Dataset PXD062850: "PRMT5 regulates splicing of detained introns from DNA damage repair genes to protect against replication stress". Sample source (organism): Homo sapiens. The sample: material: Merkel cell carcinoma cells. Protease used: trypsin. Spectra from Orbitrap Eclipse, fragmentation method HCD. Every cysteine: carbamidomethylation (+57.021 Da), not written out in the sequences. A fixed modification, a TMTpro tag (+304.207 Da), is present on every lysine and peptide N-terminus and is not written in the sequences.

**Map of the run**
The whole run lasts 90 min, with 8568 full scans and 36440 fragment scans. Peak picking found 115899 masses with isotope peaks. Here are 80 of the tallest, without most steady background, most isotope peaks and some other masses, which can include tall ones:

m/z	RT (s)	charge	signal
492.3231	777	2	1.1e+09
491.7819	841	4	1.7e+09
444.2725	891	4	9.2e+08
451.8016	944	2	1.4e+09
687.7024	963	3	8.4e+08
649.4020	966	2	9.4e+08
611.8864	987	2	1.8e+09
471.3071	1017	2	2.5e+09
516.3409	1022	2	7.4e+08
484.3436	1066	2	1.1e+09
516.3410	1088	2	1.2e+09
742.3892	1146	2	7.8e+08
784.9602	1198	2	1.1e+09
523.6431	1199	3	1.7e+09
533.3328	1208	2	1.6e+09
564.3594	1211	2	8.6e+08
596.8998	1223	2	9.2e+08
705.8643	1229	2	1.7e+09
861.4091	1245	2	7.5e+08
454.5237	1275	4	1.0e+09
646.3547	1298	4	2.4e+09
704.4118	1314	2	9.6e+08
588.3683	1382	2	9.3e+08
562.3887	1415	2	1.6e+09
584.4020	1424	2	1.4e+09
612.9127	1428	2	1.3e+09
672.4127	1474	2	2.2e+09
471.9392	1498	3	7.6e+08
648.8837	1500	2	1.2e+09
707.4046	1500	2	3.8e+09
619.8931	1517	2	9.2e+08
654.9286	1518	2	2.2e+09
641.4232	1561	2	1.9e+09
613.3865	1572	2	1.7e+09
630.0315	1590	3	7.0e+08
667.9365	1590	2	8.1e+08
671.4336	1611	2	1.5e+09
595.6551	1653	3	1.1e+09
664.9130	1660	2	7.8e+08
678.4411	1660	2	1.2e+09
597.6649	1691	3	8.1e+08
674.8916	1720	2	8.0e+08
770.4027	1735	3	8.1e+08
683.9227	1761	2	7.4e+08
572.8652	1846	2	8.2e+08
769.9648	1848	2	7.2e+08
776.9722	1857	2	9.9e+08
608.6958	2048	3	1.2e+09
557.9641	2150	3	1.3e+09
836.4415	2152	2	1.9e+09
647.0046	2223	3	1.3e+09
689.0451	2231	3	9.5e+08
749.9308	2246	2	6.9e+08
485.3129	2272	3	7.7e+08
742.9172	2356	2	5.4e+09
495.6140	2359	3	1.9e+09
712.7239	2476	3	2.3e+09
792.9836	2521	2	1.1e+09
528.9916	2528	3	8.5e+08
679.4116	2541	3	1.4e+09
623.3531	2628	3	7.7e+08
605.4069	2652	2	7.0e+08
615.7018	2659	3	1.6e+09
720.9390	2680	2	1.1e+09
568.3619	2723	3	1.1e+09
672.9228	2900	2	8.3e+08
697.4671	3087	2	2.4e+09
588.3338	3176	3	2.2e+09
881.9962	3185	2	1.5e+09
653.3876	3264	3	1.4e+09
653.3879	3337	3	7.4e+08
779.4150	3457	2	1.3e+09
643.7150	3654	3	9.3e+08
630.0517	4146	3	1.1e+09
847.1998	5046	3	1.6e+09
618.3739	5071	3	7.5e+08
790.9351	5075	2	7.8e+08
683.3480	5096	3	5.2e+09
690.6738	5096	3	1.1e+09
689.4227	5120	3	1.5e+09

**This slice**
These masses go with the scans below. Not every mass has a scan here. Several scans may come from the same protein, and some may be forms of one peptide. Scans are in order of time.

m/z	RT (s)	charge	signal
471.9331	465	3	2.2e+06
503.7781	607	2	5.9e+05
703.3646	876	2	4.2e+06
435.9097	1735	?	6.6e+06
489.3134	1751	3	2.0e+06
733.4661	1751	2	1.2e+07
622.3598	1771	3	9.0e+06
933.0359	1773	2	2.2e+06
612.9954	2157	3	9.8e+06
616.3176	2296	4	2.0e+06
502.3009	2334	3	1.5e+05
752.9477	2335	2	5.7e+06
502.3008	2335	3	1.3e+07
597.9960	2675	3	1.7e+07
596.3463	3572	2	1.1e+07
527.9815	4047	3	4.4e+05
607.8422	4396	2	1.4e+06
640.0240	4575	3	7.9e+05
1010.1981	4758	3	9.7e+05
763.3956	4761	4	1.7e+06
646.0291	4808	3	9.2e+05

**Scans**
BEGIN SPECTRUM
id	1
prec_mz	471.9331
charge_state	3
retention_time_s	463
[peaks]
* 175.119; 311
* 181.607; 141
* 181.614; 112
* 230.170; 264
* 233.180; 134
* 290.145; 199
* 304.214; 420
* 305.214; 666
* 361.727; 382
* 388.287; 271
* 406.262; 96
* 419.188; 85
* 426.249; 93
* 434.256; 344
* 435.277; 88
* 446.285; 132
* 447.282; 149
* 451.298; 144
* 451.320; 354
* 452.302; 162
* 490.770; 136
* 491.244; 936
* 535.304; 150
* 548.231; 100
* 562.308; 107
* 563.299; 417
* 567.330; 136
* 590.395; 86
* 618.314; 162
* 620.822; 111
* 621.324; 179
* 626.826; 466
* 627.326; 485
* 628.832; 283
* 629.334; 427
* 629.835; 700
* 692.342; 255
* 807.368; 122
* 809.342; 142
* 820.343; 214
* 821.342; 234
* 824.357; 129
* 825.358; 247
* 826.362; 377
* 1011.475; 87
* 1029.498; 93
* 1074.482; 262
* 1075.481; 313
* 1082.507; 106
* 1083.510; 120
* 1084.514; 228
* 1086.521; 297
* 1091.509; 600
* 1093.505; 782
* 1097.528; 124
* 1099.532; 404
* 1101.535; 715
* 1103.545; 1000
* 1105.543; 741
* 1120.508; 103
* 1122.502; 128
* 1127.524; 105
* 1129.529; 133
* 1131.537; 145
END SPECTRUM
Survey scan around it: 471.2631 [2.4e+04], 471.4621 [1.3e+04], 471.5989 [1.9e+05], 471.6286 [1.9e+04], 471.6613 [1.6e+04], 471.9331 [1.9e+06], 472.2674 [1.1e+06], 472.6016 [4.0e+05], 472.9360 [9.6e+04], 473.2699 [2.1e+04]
Sequences that fit: no reliable match

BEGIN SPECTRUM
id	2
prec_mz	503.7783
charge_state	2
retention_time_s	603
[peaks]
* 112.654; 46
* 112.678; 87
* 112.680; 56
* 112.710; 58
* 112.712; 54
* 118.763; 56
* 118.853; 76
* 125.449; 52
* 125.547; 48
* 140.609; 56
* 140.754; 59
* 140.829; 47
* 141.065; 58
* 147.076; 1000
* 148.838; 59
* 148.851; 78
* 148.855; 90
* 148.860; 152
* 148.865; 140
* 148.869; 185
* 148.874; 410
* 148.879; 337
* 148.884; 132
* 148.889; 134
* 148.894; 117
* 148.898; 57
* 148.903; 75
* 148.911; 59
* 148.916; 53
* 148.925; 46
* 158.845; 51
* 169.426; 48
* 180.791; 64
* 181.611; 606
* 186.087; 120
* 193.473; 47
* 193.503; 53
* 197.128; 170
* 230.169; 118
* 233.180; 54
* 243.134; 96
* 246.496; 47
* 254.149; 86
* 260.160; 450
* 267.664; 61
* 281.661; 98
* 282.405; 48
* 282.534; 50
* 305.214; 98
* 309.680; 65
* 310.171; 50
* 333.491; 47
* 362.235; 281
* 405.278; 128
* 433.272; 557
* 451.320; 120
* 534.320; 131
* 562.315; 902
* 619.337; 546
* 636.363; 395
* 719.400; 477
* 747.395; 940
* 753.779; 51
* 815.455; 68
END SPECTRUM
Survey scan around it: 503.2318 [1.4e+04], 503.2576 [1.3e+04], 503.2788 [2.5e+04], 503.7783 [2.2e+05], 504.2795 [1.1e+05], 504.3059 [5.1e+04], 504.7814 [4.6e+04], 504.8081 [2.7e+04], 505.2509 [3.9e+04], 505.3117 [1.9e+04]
Sequences that fit:
1. GAEGQLQ (very high)
Protein: Ribosome biogenesis protein BMS1 homolog (BMS1, Q14692)
Assigned peaks: 147.076 y1+; 260.160 y2+; 362.235 b1+; 433.272 b2+; 562.315 b3+; 619.337 b4+; 747.395 b5+; 243.134 y2-NH3+; 405.278 a2+; 534.320 a3+; 719.400 a5+; 186.087 int GQ; 305.214 tag ion

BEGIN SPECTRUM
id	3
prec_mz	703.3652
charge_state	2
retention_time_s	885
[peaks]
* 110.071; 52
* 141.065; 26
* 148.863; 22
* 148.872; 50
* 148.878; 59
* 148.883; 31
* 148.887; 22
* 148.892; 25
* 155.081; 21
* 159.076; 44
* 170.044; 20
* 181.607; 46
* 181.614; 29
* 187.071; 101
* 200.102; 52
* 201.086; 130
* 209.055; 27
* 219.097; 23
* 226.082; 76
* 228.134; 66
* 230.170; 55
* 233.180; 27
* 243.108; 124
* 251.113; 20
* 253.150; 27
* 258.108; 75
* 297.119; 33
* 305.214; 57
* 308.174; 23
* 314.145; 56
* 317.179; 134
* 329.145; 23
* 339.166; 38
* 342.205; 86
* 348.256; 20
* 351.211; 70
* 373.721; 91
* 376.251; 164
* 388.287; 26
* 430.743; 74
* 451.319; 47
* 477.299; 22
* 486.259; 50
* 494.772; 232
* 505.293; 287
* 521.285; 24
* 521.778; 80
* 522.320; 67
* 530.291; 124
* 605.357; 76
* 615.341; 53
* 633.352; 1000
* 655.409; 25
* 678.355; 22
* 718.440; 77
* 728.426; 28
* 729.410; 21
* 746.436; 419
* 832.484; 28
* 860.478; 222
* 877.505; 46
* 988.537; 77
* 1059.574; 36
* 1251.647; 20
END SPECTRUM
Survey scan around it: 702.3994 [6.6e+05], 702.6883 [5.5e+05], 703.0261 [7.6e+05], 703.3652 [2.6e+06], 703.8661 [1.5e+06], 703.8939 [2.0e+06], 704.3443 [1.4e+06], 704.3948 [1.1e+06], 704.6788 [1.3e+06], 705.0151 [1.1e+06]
Sequences that fit:
1. AEQINQAAGEA (very high)
Protein: Stomatin-like protein 2, mitochondrial (STOML2, Q9UJZ1)
Assigned peaks: 219.097 y2+; 376.251 b1+; 505.293 b2+; 633.352 b3+; 746.436 b4+; 860.478 b5+; 988.537 b6+; 1059.574 b7+; 201.086 y2-H2O+; 258.108 y3-H2O+; 329.145 y4-H2O+; 615.341 b3-H2O+; 728.426 b4-H2O+; 729.410 b4-NH3+; 348.256 a1+; 477.299 a2+; 605.357 a3+; 718.440 a4+; 832.484 a5+; 159.076 int GE-CO; 187.071 int GE; 200.102 int QA; 228.134 int IN; 243.108 int NQ; 314.145 int NQA; 305.214 tag ion

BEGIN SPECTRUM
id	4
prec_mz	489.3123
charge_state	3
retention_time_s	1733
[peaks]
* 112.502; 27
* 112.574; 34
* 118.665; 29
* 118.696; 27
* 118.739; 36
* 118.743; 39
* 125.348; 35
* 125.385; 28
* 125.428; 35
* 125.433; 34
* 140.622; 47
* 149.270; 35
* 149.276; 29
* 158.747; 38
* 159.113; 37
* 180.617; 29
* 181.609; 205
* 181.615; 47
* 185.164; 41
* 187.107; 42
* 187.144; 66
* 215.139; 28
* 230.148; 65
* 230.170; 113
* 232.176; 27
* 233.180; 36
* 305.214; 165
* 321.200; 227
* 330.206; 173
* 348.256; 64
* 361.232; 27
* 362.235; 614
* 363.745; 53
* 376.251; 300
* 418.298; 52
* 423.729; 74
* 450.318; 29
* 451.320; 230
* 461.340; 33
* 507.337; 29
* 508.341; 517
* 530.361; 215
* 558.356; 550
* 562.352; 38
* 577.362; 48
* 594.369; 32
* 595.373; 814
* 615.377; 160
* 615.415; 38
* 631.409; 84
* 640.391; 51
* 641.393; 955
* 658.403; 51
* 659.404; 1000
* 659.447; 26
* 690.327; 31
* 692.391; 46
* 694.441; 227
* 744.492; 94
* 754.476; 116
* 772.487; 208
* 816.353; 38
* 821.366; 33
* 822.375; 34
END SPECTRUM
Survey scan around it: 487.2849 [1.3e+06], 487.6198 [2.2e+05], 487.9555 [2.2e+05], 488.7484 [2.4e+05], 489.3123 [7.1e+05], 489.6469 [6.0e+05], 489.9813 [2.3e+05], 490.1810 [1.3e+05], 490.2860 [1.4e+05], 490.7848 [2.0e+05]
Sequences that fit:
1. GPVTIVSGK (very high)
Protein: Ribosome biogenesis protein BMS1 homolog (BMS1, Q14692)
Assigned peaks: 451.320 y1+; 508.341 y2+; 595.373 y3+; 694.441 y4+; 362.235 b1+; 558.356 b3+; 659.404 b4+; 772.487 b5+; 577.362 y3-H2O+; 641.393 b4-H2O+; 754.476 b5-H2O+; 530.361 a3+; 631.409 a4+; 744.492 a5+; 159.113 int VS-CO; 187.107 int VS; 187.144 int TI-CO; 215.139 int TI; 305.214 tag ion

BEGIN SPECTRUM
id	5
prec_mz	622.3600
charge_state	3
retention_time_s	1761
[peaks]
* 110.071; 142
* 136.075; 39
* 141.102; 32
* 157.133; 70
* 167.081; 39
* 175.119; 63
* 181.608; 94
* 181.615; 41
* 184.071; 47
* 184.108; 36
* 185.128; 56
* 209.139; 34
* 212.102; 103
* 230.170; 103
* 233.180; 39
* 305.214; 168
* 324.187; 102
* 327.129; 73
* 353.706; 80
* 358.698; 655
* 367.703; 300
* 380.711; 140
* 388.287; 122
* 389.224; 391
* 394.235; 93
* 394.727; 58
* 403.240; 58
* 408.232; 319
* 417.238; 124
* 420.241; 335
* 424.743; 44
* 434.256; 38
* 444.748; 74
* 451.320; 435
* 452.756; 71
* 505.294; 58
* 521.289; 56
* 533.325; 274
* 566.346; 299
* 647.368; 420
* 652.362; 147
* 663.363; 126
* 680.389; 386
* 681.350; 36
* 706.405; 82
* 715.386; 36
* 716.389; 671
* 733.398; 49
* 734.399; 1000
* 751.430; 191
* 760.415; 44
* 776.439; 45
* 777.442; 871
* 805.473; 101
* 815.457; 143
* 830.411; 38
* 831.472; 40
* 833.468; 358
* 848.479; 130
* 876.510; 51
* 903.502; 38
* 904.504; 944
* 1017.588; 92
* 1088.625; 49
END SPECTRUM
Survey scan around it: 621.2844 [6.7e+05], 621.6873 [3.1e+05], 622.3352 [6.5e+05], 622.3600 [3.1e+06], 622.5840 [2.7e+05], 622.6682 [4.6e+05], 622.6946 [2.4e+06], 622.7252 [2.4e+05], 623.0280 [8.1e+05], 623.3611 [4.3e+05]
Sequences that fit:
1. DINSVAIAPNDK (very high)
Protein: Transducin beta-like protein 3 (TBL3, Q12788)
Assigned peaks: 451.320 y1+; 566.346 y2+; 680.389 y3+; 777.442 y4+; 389.224 y4++; 848.479 y5+; 424.743 y5++; 420.241 b1+; 533.325 b2+; 647.368 b3+; 734.399 b4+; 833.468 b5+; 904.504 b6+; 1017.588 b7+; 1088.625 b8+; 663.363 y3-NH3+; 760.415 y4-NH3+; 380.711 y4-NH3++; 716.389 b4-H2O+; 815.457 b5-H2O+; 706.405 a4+; 805.473 a5+; 876.510 a6+; 157.133 int AI-CO; 184.108 int PN-CO; 185.128 int AI; 212.102 int PN; 327.129 int PND; 305.214 tag ion

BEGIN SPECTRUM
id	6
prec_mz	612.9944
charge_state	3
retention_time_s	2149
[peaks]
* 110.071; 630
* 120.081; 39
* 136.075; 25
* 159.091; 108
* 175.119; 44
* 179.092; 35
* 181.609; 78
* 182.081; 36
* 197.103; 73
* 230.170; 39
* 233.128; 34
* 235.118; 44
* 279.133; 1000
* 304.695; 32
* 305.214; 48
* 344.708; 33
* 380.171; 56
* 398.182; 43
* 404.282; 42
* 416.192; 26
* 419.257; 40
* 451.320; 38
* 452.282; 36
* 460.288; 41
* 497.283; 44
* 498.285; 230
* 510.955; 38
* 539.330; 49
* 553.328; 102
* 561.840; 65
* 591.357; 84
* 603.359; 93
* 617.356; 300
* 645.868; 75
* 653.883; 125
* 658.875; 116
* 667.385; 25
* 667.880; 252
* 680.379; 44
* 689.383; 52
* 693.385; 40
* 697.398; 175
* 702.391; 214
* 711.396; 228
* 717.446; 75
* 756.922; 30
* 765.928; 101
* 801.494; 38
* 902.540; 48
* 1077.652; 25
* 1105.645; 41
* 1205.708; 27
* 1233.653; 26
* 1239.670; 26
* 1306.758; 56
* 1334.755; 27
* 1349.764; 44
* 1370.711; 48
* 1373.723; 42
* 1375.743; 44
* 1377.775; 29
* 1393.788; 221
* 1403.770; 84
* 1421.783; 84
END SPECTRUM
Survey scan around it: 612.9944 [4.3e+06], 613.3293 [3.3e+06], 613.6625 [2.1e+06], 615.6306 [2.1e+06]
Sequences that fit:
1. FRPLTWQTSHPY (very high)
Protein: Ribosome biogenesis protein BMS1 homolog (BMS1, Q14692)
Assigned peaks: 182.081 y1+; 279.133 y2+; 416.192 y3+; 452.282 b1+; 304.695 b2++; 460.288 b5++; 1105.645 b6+; 553.328 b6++; 617.356 b7++; 1334.755 b8+; 667.880 b8++; 1421.783 b9+; 711.396 b9++; 398.182 y3-H2O+; 591.357 b2-NH3+; 344.708 b3-NH3++; 801.494 b4-NH3+; 902.540 b5-NH3+; 658.875 b8-H2O++; 1403.770 b9-H2O+; 702.391 b9-H2O++; 1077.652 a6+; 1306.758 a8+; 1393.788 a9+; 235.118 int HP; 110.071 imm H; 120.081 imm F; 136.075 imm Y; 159.091 imm W; 305.214 tag ion

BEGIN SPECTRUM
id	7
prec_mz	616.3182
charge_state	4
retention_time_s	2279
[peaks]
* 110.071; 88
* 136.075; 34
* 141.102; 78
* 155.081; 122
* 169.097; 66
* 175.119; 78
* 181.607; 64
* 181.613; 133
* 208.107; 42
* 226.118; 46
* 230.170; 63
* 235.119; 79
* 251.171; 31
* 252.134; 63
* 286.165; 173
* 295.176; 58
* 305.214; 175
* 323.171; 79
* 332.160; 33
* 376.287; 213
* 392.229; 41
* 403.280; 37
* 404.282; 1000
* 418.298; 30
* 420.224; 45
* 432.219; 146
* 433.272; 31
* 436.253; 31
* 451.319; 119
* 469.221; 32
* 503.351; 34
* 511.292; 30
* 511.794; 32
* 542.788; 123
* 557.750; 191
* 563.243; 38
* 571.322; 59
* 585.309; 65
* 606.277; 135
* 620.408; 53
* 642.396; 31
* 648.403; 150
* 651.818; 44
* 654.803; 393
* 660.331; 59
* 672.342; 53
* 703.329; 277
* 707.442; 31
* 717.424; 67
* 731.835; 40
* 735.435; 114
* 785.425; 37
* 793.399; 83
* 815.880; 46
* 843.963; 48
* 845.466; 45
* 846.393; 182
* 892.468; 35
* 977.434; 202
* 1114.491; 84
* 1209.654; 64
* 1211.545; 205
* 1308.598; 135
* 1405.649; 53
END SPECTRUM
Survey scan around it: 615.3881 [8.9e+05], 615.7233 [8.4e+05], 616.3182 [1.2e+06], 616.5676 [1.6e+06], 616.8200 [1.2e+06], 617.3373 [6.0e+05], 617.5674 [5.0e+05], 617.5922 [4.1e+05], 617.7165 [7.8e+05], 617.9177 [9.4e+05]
Sequences that fit:
1. VPFSPGPAPPPHMGELDQER (very high)
Protein: GRB10-interacting GYF protein 2 (GIGYF2, Q6Y7W6)
Assigned peaks: 175.119 y1+; 432.219 y3+; 660.331 y5+; 846.393 y7+; 977.434 y8+; 1114.491 y9+; 557.750 y9++; 1211.545 y10+; 606.277 y10++; 1308.598 y11+; 654.803 y11++; 1405.649 y12+; 703.329 y12++; 469.221 y12+++; 815.880 y15++; 404.282 b1+; 648.403 b3+; 735.435 b4+; 717.424 b4-H2O+; 376.287 a1+; 620.408 a3+; 707.442 a4+; 141.102 int PA-CO; 155.081 int PG; 169.097 int PA; 226.118 int GPA; 235.119 int PH; 252.134 int PGP; 323.171 int PGPA; 332.160 int PFS; 420.224 int PGPAP; 110.071 imm H; 305.214 tag ion

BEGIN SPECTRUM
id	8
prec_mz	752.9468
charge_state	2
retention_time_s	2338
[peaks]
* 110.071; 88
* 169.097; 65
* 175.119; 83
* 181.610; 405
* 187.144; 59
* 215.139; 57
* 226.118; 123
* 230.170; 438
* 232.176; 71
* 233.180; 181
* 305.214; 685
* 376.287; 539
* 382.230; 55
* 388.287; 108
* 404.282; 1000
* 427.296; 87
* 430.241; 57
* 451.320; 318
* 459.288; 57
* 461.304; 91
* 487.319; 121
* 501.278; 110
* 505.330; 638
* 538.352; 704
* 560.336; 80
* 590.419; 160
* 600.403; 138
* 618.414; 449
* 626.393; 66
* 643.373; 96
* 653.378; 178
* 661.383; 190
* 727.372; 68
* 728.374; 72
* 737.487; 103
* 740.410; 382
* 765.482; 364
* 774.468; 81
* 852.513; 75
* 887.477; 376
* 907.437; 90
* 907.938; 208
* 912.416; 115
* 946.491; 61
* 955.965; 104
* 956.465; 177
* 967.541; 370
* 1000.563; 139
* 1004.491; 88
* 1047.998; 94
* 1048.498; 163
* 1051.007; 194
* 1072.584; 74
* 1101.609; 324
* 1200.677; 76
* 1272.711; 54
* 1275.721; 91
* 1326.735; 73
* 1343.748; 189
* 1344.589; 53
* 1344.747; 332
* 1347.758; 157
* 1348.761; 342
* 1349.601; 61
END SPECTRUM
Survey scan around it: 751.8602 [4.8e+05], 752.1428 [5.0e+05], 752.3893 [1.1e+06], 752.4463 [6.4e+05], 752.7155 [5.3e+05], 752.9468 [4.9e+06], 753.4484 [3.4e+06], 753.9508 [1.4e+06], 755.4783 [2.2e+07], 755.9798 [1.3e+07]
Sequences that fit:
1. VTLFSDSK (very high)
Protein: Ribosome biogenesis protein BMS1 homolog (BMS1, Q14692)
Assigned peaks: 451.320 y1+; 538.352 y2+; 653.378 y3+; 740.410 y4+; 887.477 y5+; 1000.563 y6+; 1101.609 y7+; 404.282 b1+; 505.330 b2+; 618.414 b3+; 765.482 b4+; 852.513 b5+; 967.541 b6+; 487.319 b2-H2O+; 600.403 b3-H2O+; 376.287 a1+; 590.419 a3+; 737.487 a4+; 187.144 int TL-CO; 215.139 int TL; 305.214 tag ion

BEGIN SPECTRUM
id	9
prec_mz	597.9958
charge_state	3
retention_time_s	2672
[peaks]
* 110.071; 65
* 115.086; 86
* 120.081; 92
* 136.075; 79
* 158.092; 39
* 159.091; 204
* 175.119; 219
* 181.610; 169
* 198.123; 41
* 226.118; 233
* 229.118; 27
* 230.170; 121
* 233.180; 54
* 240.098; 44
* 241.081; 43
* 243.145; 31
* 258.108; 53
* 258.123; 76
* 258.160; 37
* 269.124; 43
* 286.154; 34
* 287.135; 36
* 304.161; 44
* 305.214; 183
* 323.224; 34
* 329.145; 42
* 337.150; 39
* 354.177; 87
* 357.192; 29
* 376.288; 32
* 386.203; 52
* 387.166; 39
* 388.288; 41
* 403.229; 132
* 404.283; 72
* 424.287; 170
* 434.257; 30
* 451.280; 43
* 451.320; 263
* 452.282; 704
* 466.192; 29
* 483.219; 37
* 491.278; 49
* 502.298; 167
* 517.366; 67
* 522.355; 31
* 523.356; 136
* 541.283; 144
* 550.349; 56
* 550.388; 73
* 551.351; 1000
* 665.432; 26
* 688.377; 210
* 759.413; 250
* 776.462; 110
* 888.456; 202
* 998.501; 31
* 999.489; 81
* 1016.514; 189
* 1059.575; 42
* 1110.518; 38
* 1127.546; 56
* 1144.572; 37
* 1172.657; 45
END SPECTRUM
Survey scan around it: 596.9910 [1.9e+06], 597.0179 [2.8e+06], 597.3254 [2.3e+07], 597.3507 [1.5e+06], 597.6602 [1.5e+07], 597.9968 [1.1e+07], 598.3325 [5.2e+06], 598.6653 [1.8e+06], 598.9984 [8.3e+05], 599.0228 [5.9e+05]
Sequences that fit:
1. FVPQQEAWVVER (very high)
Protein: Stomatin-like protein 2, mitochondrial (STOML2, Q9UJZ1)
Assigned peaks: 175.119 y1+; 304.161 y2+; 403.229 y3+; 502.298 y4+; 688.377 y5+; 759.413 y6+; 888.456 y7+; 1016.514 y8+; 1144.572 y9+; 452.282 b1+; 551.351 b2+; 776.462 b4+; 158.092 y1-NH3+; 286.154 y2-H2O+; 287.135 y2-NH3+; 386.203 y3-NH3+; 998.501 y8-H2O+; 999.489 y8-NH3+; 1127.546 y9-NH3+; 424.287 a1+; 523.356 a2+; 198.123 int PQ-CO; 226.118 int PQ; 229.118 int VE; 240.098 int QE-H2O; 258.108 int QE; 258.123 int AW; 329.145 int QEA; 354.177 int PQQ; 357.192 int AWV; 387.166 int EAW; 483.219 int PQQE; 120.081 imm F; 159.091 imm W; 305.214 tag ion

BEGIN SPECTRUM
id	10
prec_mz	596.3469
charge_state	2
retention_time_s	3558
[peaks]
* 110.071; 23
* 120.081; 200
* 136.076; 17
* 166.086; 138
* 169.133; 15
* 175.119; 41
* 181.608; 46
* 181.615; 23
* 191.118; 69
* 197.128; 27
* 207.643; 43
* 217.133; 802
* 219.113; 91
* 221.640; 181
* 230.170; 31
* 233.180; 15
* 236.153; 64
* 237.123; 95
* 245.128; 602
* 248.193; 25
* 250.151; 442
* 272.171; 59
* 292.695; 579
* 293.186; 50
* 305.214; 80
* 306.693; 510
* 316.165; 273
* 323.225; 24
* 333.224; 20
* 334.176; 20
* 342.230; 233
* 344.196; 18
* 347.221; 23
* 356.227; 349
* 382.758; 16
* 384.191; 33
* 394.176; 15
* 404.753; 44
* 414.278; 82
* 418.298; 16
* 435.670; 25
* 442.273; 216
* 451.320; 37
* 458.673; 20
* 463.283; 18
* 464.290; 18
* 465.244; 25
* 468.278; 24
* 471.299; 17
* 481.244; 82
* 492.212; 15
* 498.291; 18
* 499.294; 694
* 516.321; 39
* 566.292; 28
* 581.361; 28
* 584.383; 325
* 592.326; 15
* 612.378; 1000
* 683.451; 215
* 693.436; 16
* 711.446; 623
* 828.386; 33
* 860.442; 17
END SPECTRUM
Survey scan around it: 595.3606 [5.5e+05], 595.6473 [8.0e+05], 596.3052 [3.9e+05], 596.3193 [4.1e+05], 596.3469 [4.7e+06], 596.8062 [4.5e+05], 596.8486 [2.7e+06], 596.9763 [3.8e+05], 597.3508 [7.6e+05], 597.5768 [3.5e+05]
Sequences that fit:
1. HGLVPFAF (very high)
Protein: Serine/arginine-rich splicing factor 9 (SRSF9, Q13242)
Assigned peaks: 166.086 y1+; 237.123 y2+; 384.191 y3+; 481.244 y4+; 442.273 b1+; 499.294 b2+; 612.378 b3+; 711.446 b4+; 356.227 b4++; 404.753 b5++; 219.113 y2-H2O+; 693.436 b4-H2O+; 347.221 b4-H2O++; 414.278 a1+; 471.299 a2+; 584.383 a3+; 683.451 a4+; 169.133 int VP-CO; 197.128 int VP; 217.133 int PF-CO; 245.128 int PF; 316.165 int PFA; 344.196 int VPF; 110.071 imm H; 120.081 imm F; 305.214 tag ion

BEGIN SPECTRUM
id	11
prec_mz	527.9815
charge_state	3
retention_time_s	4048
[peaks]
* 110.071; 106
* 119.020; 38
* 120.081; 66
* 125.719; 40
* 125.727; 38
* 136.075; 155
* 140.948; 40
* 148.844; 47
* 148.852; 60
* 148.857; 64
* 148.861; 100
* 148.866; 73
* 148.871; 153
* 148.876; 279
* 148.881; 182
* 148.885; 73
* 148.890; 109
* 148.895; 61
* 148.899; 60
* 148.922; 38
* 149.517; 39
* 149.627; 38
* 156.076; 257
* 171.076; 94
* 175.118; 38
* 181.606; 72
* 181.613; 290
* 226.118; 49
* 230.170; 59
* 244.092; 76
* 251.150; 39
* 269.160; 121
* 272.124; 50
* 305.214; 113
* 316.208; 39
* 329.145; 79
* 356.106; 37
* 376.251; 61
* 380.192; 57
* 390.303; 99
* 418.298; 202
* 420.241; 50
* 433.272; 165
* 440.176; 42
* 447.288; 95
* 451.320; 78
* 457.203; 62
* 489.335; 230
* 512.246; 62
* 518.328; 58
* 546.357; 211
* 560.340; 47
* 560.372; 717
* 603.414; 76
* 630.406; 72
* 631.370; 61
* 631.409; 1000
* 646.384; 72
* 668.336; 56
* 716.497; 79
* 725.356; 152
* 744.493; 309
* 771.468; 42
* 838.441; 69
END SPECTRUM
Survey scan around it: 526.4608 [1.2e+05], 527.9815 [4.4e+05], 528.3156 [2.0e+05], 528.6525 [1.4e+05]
Sequences that fit:
1. LAAAILGGVDQIH (very high)
Protein: rRNA 2'-O-methyltransferase fibrillarin (FBL, P22087) (or a close relative)
Assigned peaks: 156.076 y1+; 269.160 y2+; 512.246 y4+; 668.336 y6+; 725.356 y7+; 838.441 y8+; 418.298 b1+; 489.335 b2+; 560.372 b3+; 631.409 b4+; 744.493 b5+; 251.150 y2-H2O+; 380.192 y3-NH3+; 390.303 a1+; 603.414 a4+; 716.497 a5+; 244.092 int DQ; 272.124 int GVD; 329.145 int GGVD; 110.071 imm H; 305.214 tag ion

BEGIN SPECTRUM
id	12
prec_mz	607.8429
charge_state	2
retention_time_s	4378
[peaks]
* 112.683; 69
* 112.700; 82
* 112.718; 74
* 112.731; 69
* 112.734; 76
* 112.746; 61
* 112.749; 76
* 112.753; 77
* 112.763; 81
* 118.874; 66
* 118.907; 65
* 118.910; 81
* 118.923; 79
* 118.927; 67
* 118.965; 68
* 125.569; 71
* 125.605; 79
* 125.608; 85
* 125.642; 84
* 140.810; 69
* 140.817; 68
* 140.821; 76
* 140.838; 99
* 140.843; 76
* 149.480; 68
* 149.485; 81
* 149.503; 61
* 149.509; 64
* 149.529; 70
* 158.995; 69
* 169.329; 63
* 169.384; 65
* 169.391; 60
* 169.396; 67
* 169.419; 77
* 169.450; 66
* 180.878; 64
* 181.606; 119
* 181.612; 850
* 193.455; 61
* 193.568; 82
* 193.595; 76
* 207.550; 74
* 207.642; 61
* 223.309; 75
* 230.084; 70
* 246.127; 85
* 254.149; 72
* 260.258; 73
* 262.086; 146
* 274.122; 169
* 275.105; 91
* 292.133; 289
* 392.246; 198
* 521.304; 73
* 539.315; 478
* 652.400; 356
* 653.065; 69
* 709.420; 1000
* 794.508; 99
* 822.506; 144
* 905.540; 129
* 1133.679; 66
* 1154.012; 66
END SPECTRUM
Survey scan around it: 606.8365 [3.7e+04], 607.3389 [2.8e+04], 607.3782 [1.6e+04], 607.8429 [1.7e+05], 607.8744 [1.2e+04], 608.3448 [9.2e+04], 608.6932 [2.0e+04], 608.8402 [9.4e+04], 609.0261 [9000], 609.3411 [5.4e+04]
Sequences that fit:
1. SFLGLTCL (very high)
Protein: Exosome complex component 10 (EXOSC10, Q01780)
Assigned peaks: 292.133 y2+; 392.246 b1+; 539.315 b2+; 652.400 b3+; 709.420 b4+; 822.506 b5+; 274.122 y2-H2O+; 521.304 b2-H2O+; 905.540 b6-H2O+; 794.508 a5+

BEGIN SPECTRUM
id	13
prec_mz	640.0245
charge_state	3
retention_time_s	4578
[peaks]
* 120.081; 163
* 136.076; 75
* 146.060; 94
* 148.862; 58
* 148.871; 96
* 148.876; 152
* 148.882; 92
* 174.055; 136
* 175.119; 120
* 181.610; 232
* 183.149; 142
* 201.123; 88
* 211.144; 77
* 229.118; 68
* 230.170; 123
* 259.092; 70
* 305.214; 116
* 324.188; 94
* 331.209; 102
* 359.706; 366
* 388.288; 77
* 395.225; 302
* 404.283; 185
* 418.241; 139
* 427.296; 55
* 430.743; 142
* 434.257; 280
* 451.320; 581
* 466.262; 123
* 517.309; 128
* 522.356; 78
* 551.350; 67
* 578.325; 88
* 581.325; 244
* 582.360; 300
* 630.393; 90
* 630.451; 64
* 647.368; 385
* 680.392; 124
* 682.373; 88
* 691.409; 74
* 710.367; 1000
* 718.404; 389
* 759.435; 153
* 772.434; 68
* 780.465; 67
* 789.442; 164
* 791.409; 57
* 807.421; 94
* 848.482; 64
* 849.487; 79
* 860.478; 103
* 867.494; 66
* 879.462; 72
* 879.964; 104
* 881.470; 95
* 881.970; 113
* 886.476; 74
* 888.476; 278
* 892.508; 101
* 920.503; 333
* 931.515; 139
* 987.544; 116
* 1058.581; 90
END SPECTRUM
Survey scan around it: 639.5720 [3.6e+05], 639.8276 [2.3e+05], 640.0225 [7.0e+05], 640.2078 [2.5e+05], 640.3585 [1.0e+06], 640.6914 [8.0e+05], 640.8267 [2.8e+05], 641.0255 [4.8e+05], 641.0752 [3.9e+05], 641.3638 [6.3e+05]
Sequences that fit:
1. VGGEAAAAVEELVSGVR (very high)
Protein: CDKN2AIP N-terminal-like protein (CDKN2AIPNL, Q96HQ2)
Assigned peaks: 175.119 y1+; 331.209 y3+; 418.241 y4+; 517.309 y5+; 630.393 y6+; 759.435 y7+; 888.476 y8+; 987.544 y9+; 1058.581 y10+; 404.283 b1+; 647.368 b4+; 718.404 b5+; 789.442 b6+; 860.478 b7+; 931.515 b8+; 305.214 tag ion

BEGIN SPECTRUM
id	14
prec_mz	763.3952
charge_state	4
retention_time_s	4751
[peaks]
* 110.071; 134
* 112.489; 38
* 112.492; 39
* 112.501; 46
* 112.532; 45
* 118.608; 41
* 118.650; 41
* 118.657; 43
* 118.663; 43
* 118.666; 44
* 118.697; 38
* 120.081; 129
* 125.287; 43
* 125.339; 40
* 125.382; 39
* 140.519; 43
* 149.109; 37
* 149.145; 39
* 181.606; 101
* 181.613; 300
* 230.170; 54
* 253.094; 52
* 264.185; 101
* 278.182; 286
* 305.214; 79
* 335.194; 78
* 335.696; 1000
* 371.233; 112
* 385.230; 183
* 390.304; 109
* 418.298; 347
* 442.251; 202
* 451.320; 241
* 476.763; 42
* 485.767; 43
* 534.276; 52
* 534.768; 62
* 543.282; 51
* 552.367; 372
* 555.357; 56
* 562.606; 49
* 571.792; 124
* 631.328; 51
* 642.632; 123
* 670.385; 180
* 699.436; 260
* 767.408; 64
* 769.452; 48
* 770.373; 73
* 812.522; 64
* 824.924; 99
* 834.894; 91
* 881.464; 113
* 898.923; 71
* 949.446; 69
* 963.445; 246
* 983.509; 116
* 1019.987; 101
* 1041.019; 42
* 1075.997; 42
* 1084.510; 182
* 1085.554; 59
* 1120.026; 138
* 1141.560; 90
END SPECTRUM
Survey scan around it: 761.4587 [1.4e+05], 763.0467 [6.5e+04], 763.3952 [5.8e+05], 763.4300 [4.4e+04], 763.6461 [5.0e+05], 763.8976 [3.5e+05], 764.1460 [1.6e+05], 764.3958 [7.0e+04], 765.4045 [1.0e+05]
Sequences that fit:
1. LHDVNSDGFLDEQELEALFTK, carrying a sodium ion in place of a proton (+21.982 Da) at an undetermined site (high)
Protein: Nucleobindin-2 (NUCB2, P80303)
Assigned peaks: 451.320 y1+; 552.367 y2+; 699.436 y3+; 812.522 y4+; 824.924 y11++; 881.464 y12++; 983.509 y14++; 1041.019 y15++; 1141.560 y17++; 418.298 b1+; 555.357 b2+; 278.182 b2++; 670.385 b3+; 335.696 b3++; 769.452 b4+; 385.230 b4++; 442.251 b5++; 485.767 b6++; 1085.554 b7+; 543.282 b7++; 571.792 b8++; 770.373 b11++; 834.894 b12++; 898.923 b13++; 963.445 b14++; 1019.987 b15++; 1084.510 b16++; 1120.026 b17++; 476.763 b6-H2O++; 534.276 b7-H2O++; 534.768 b7-NH3++; 1075.997 b16-NH3++; 390.304 a1+; 253.094 int HD; 110.071 imm H; 120.081 imm F; 305.214 tag ion

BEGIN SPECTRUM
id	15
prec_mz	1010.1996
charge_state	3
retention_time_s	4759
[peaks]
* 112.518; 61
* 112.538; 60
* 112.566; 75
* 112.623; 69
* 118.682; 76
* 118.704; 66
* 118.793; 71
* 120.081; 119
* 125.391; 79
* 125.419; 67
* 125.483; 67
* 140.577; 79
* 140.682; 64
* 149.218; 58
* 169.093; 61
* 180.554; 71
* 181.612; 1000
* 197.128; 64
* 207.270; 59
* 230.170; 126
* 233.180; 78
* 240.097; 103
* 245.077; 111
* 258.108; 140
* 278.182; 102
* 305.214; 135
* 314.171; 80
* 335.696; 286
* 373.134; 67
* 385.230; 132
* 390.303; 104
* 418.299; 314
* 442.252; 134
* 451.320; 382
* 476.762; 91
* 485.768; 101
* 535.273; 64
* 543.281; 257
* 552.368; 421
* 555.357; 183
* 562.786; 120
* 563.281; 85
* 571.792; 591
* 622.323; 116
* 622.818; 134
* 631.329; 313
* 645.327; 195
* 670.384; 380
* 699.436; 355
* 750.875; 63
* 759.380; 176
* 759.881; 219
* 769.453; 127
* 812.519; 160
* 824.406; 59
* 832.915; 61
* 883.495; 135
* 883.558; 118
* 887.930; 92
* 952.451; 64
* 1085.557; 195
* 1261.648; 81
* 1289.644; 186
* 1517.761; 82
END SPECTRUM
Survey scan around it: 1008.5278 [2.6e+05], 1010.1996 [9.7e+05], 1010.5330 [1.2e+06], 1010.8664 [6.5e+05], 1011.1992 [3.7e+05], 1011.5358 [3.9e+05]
Relative to scan 14, this peptide measures about 21.97 Da lighter. Recurring here: that scan's b6++, b7+, b7++, b8++, y1+, y2+, y3+ and y4+. Moved by the same mass, divided by the ion's charge: that scan's b11++ to 759.380, b13++ to 887.930, b14++ to 952.451.
Sequences that fit:
1. LHDVNSDGFLDEQELEALFTK (very high)
Protein: Nucleobindin-2 (NUCB2, P80303)
Assigned peaks: 451.320 y1+; 552.368 y2+; 699.436 y3+; 812.519 y4+; 883.558 y5+; 418.299 b1+; 555.357 b2+; 278.182 b2++; 670.384 b3+; 335.696 b3++; 769.453 b4+; 385.230 b4++; 883.495 b5+; 442.252 b5++; 485.768 b6++; 1085.557 b7+; 543.281 b7++; 571.792 b8++; 1289.644 b9+; 645.327 b9++; 1517.761 b11+; 759.380 b11++; 887.930 b13++; 952.451 b14++; 476.762 b6-H2O++; 562.786 b8-H2O++; 563.281 b8-NH3++; 750.875 b11-NH3++; 390.303 a1+; 1261.648 a9+; 240.097 int EQ-H2O; 245.077 int DE; 258.108 int EQ; 314.171 int LEA; 373.134 int DEQ; 120.081 imm F; 305.214 tag ion; 759.881 b11++ isotope

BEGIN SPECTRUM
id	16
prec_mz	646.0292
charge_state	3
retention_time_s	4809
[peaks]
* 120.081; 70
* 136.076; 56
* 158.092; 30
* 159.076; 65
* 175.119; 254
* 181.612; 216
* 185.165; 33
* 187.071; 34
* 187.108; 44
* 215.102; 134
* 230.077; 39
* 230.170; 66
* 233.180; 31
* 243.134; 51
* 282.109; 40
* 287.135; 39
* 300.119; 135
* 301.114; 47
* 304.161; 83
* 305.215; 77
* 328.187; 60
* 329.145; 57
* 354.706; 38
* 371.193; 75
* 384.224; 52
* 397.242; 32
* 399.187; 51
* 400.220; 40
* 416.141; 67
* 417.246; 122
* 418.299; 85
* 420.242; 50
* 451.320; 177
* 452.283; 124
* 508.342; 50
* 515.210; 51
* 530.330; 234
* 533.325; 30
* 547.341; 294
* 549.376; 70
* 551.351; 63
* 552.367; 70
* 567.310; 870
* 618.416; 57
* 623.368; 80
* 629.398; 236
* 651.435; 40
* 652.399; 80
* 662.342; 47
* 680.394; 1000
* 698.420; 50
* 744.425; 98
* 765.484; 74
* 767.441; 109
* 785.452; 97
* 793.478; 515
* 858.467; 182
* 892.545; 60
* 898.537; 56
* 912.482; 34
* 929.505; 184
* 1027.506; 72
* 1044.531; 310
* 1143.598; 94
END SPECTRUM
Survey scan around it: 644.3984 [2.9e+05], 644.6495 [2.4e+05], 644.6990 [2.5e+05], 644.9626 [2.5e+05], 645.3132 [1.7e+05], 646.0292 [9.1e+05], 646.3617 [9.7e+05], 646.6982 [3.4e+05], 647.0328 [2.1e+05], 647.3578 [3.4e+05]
Sequences that fit:
1. FDLLVDANDVILER (very high)
Protein: Exosome complex component 10 (EXOSC10, Q01780)
Assigned peaks: 175.119 y1+; 304.161 y2+; 417.246 y3+; 530.330 y4+; 629.398 y5+; 744.425 y6+; 858.467 y7+; 929.505 y8+; 1044.531 y9+; 1143.598 y10+; 452.283 b1+; 567.310 b2+; 680.394 b3+; 793.478 b4+; 892.545 b5+; 158.092 y1-NH3+; 287.135 y2-NH3+; 400.220 y3-NH3+; 912.482 y8-NH3+; 1027.506 y9-NH3+; 652.399 a3+; 765.484 a4+; 159.076 int DA-CO; 187.071 int DA; 187.108 int VD-CO; 215.102 int VD; 230.077 int ND; 243.134 int LE; 301.114 int DAN; 328.187 int LVD; 329.145 int NDV; 416.141 int DAND; 120.081 imm F; 305.215 tag ion

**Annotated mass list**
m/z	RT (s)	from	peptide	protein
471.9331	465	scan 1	no label	-
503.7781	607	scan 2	GAEGQLQ	BMS1
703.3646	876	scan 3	AEQINQAAGEA	STOML2
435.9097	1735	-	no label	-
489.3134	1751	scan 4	GPVTIVSGK	BMS1
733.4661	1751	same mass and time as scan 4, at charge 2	GPVTIVSGK	BMS1
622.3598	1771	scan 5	DINSVAIAPNDK	TBL3
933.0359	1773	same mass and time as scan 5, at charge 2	DINSVAIAPNDK	TBL3
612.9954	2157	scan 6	FRPLTWQTSHPY	BMS1
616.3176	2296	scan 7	VPFSPGPAPPPHMGELDQER	GIGYF2
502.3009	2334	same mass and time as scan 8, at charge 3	VTLFSDSK	BMS1
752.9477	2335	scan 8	VTLFSDSK	BMS1
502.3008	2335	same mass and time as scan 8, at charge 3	VTLFSDSK	BMS1
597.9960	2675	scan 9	FVPQQEAWVVER	STOML2
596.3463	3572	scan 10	HGLVPFAF	SRSF9
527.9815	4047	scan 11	LAAAILGGVDQIH	FBL (or a close relative)
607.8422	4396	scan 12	SFLGLTCL	EXOSC10
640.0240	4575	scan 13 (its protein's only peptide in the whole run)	VGGEAAAAVEELVSGVR	CDKN2AIPNL (rests on one peptide)
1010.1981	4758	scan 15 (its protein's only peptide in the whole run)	LHDVNSDGFLDEQELEALFTK	NUCB2 (rests on one peptide)
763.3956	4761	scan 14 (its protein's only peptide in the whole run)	LHDVNSDGFLDEQELEALFTK and a sodium ion in place of a proton (+21.982 Da), position not fixed by the fragments	NUCB2 (rests on one peptide)
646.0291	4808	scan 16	FDLLVDANDVILER	EXOSC10

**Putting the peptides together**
- Scans 2, 4, 6 and 8: 4 peptides of Ribosome biogenesis protein BMS1 homolog (BMS1, Q14692). These scans cover residues 116-124, 244-255, 392-399 and 1276-1282 of its 1282 residues.
- Scans 3 and 9: 2 peptides of Stomatin-like protein 2, mitochondrial (STOML2, Q9UJZ1). These scans cover residues 40-51 and 234-244 of its 356 residues.
- Scans 12 and 16: 2 peptides of Exosome complex component 10 (EXOSC10, Q01780). These scans cover residues 110-123 and 321-328 of its 885 residues.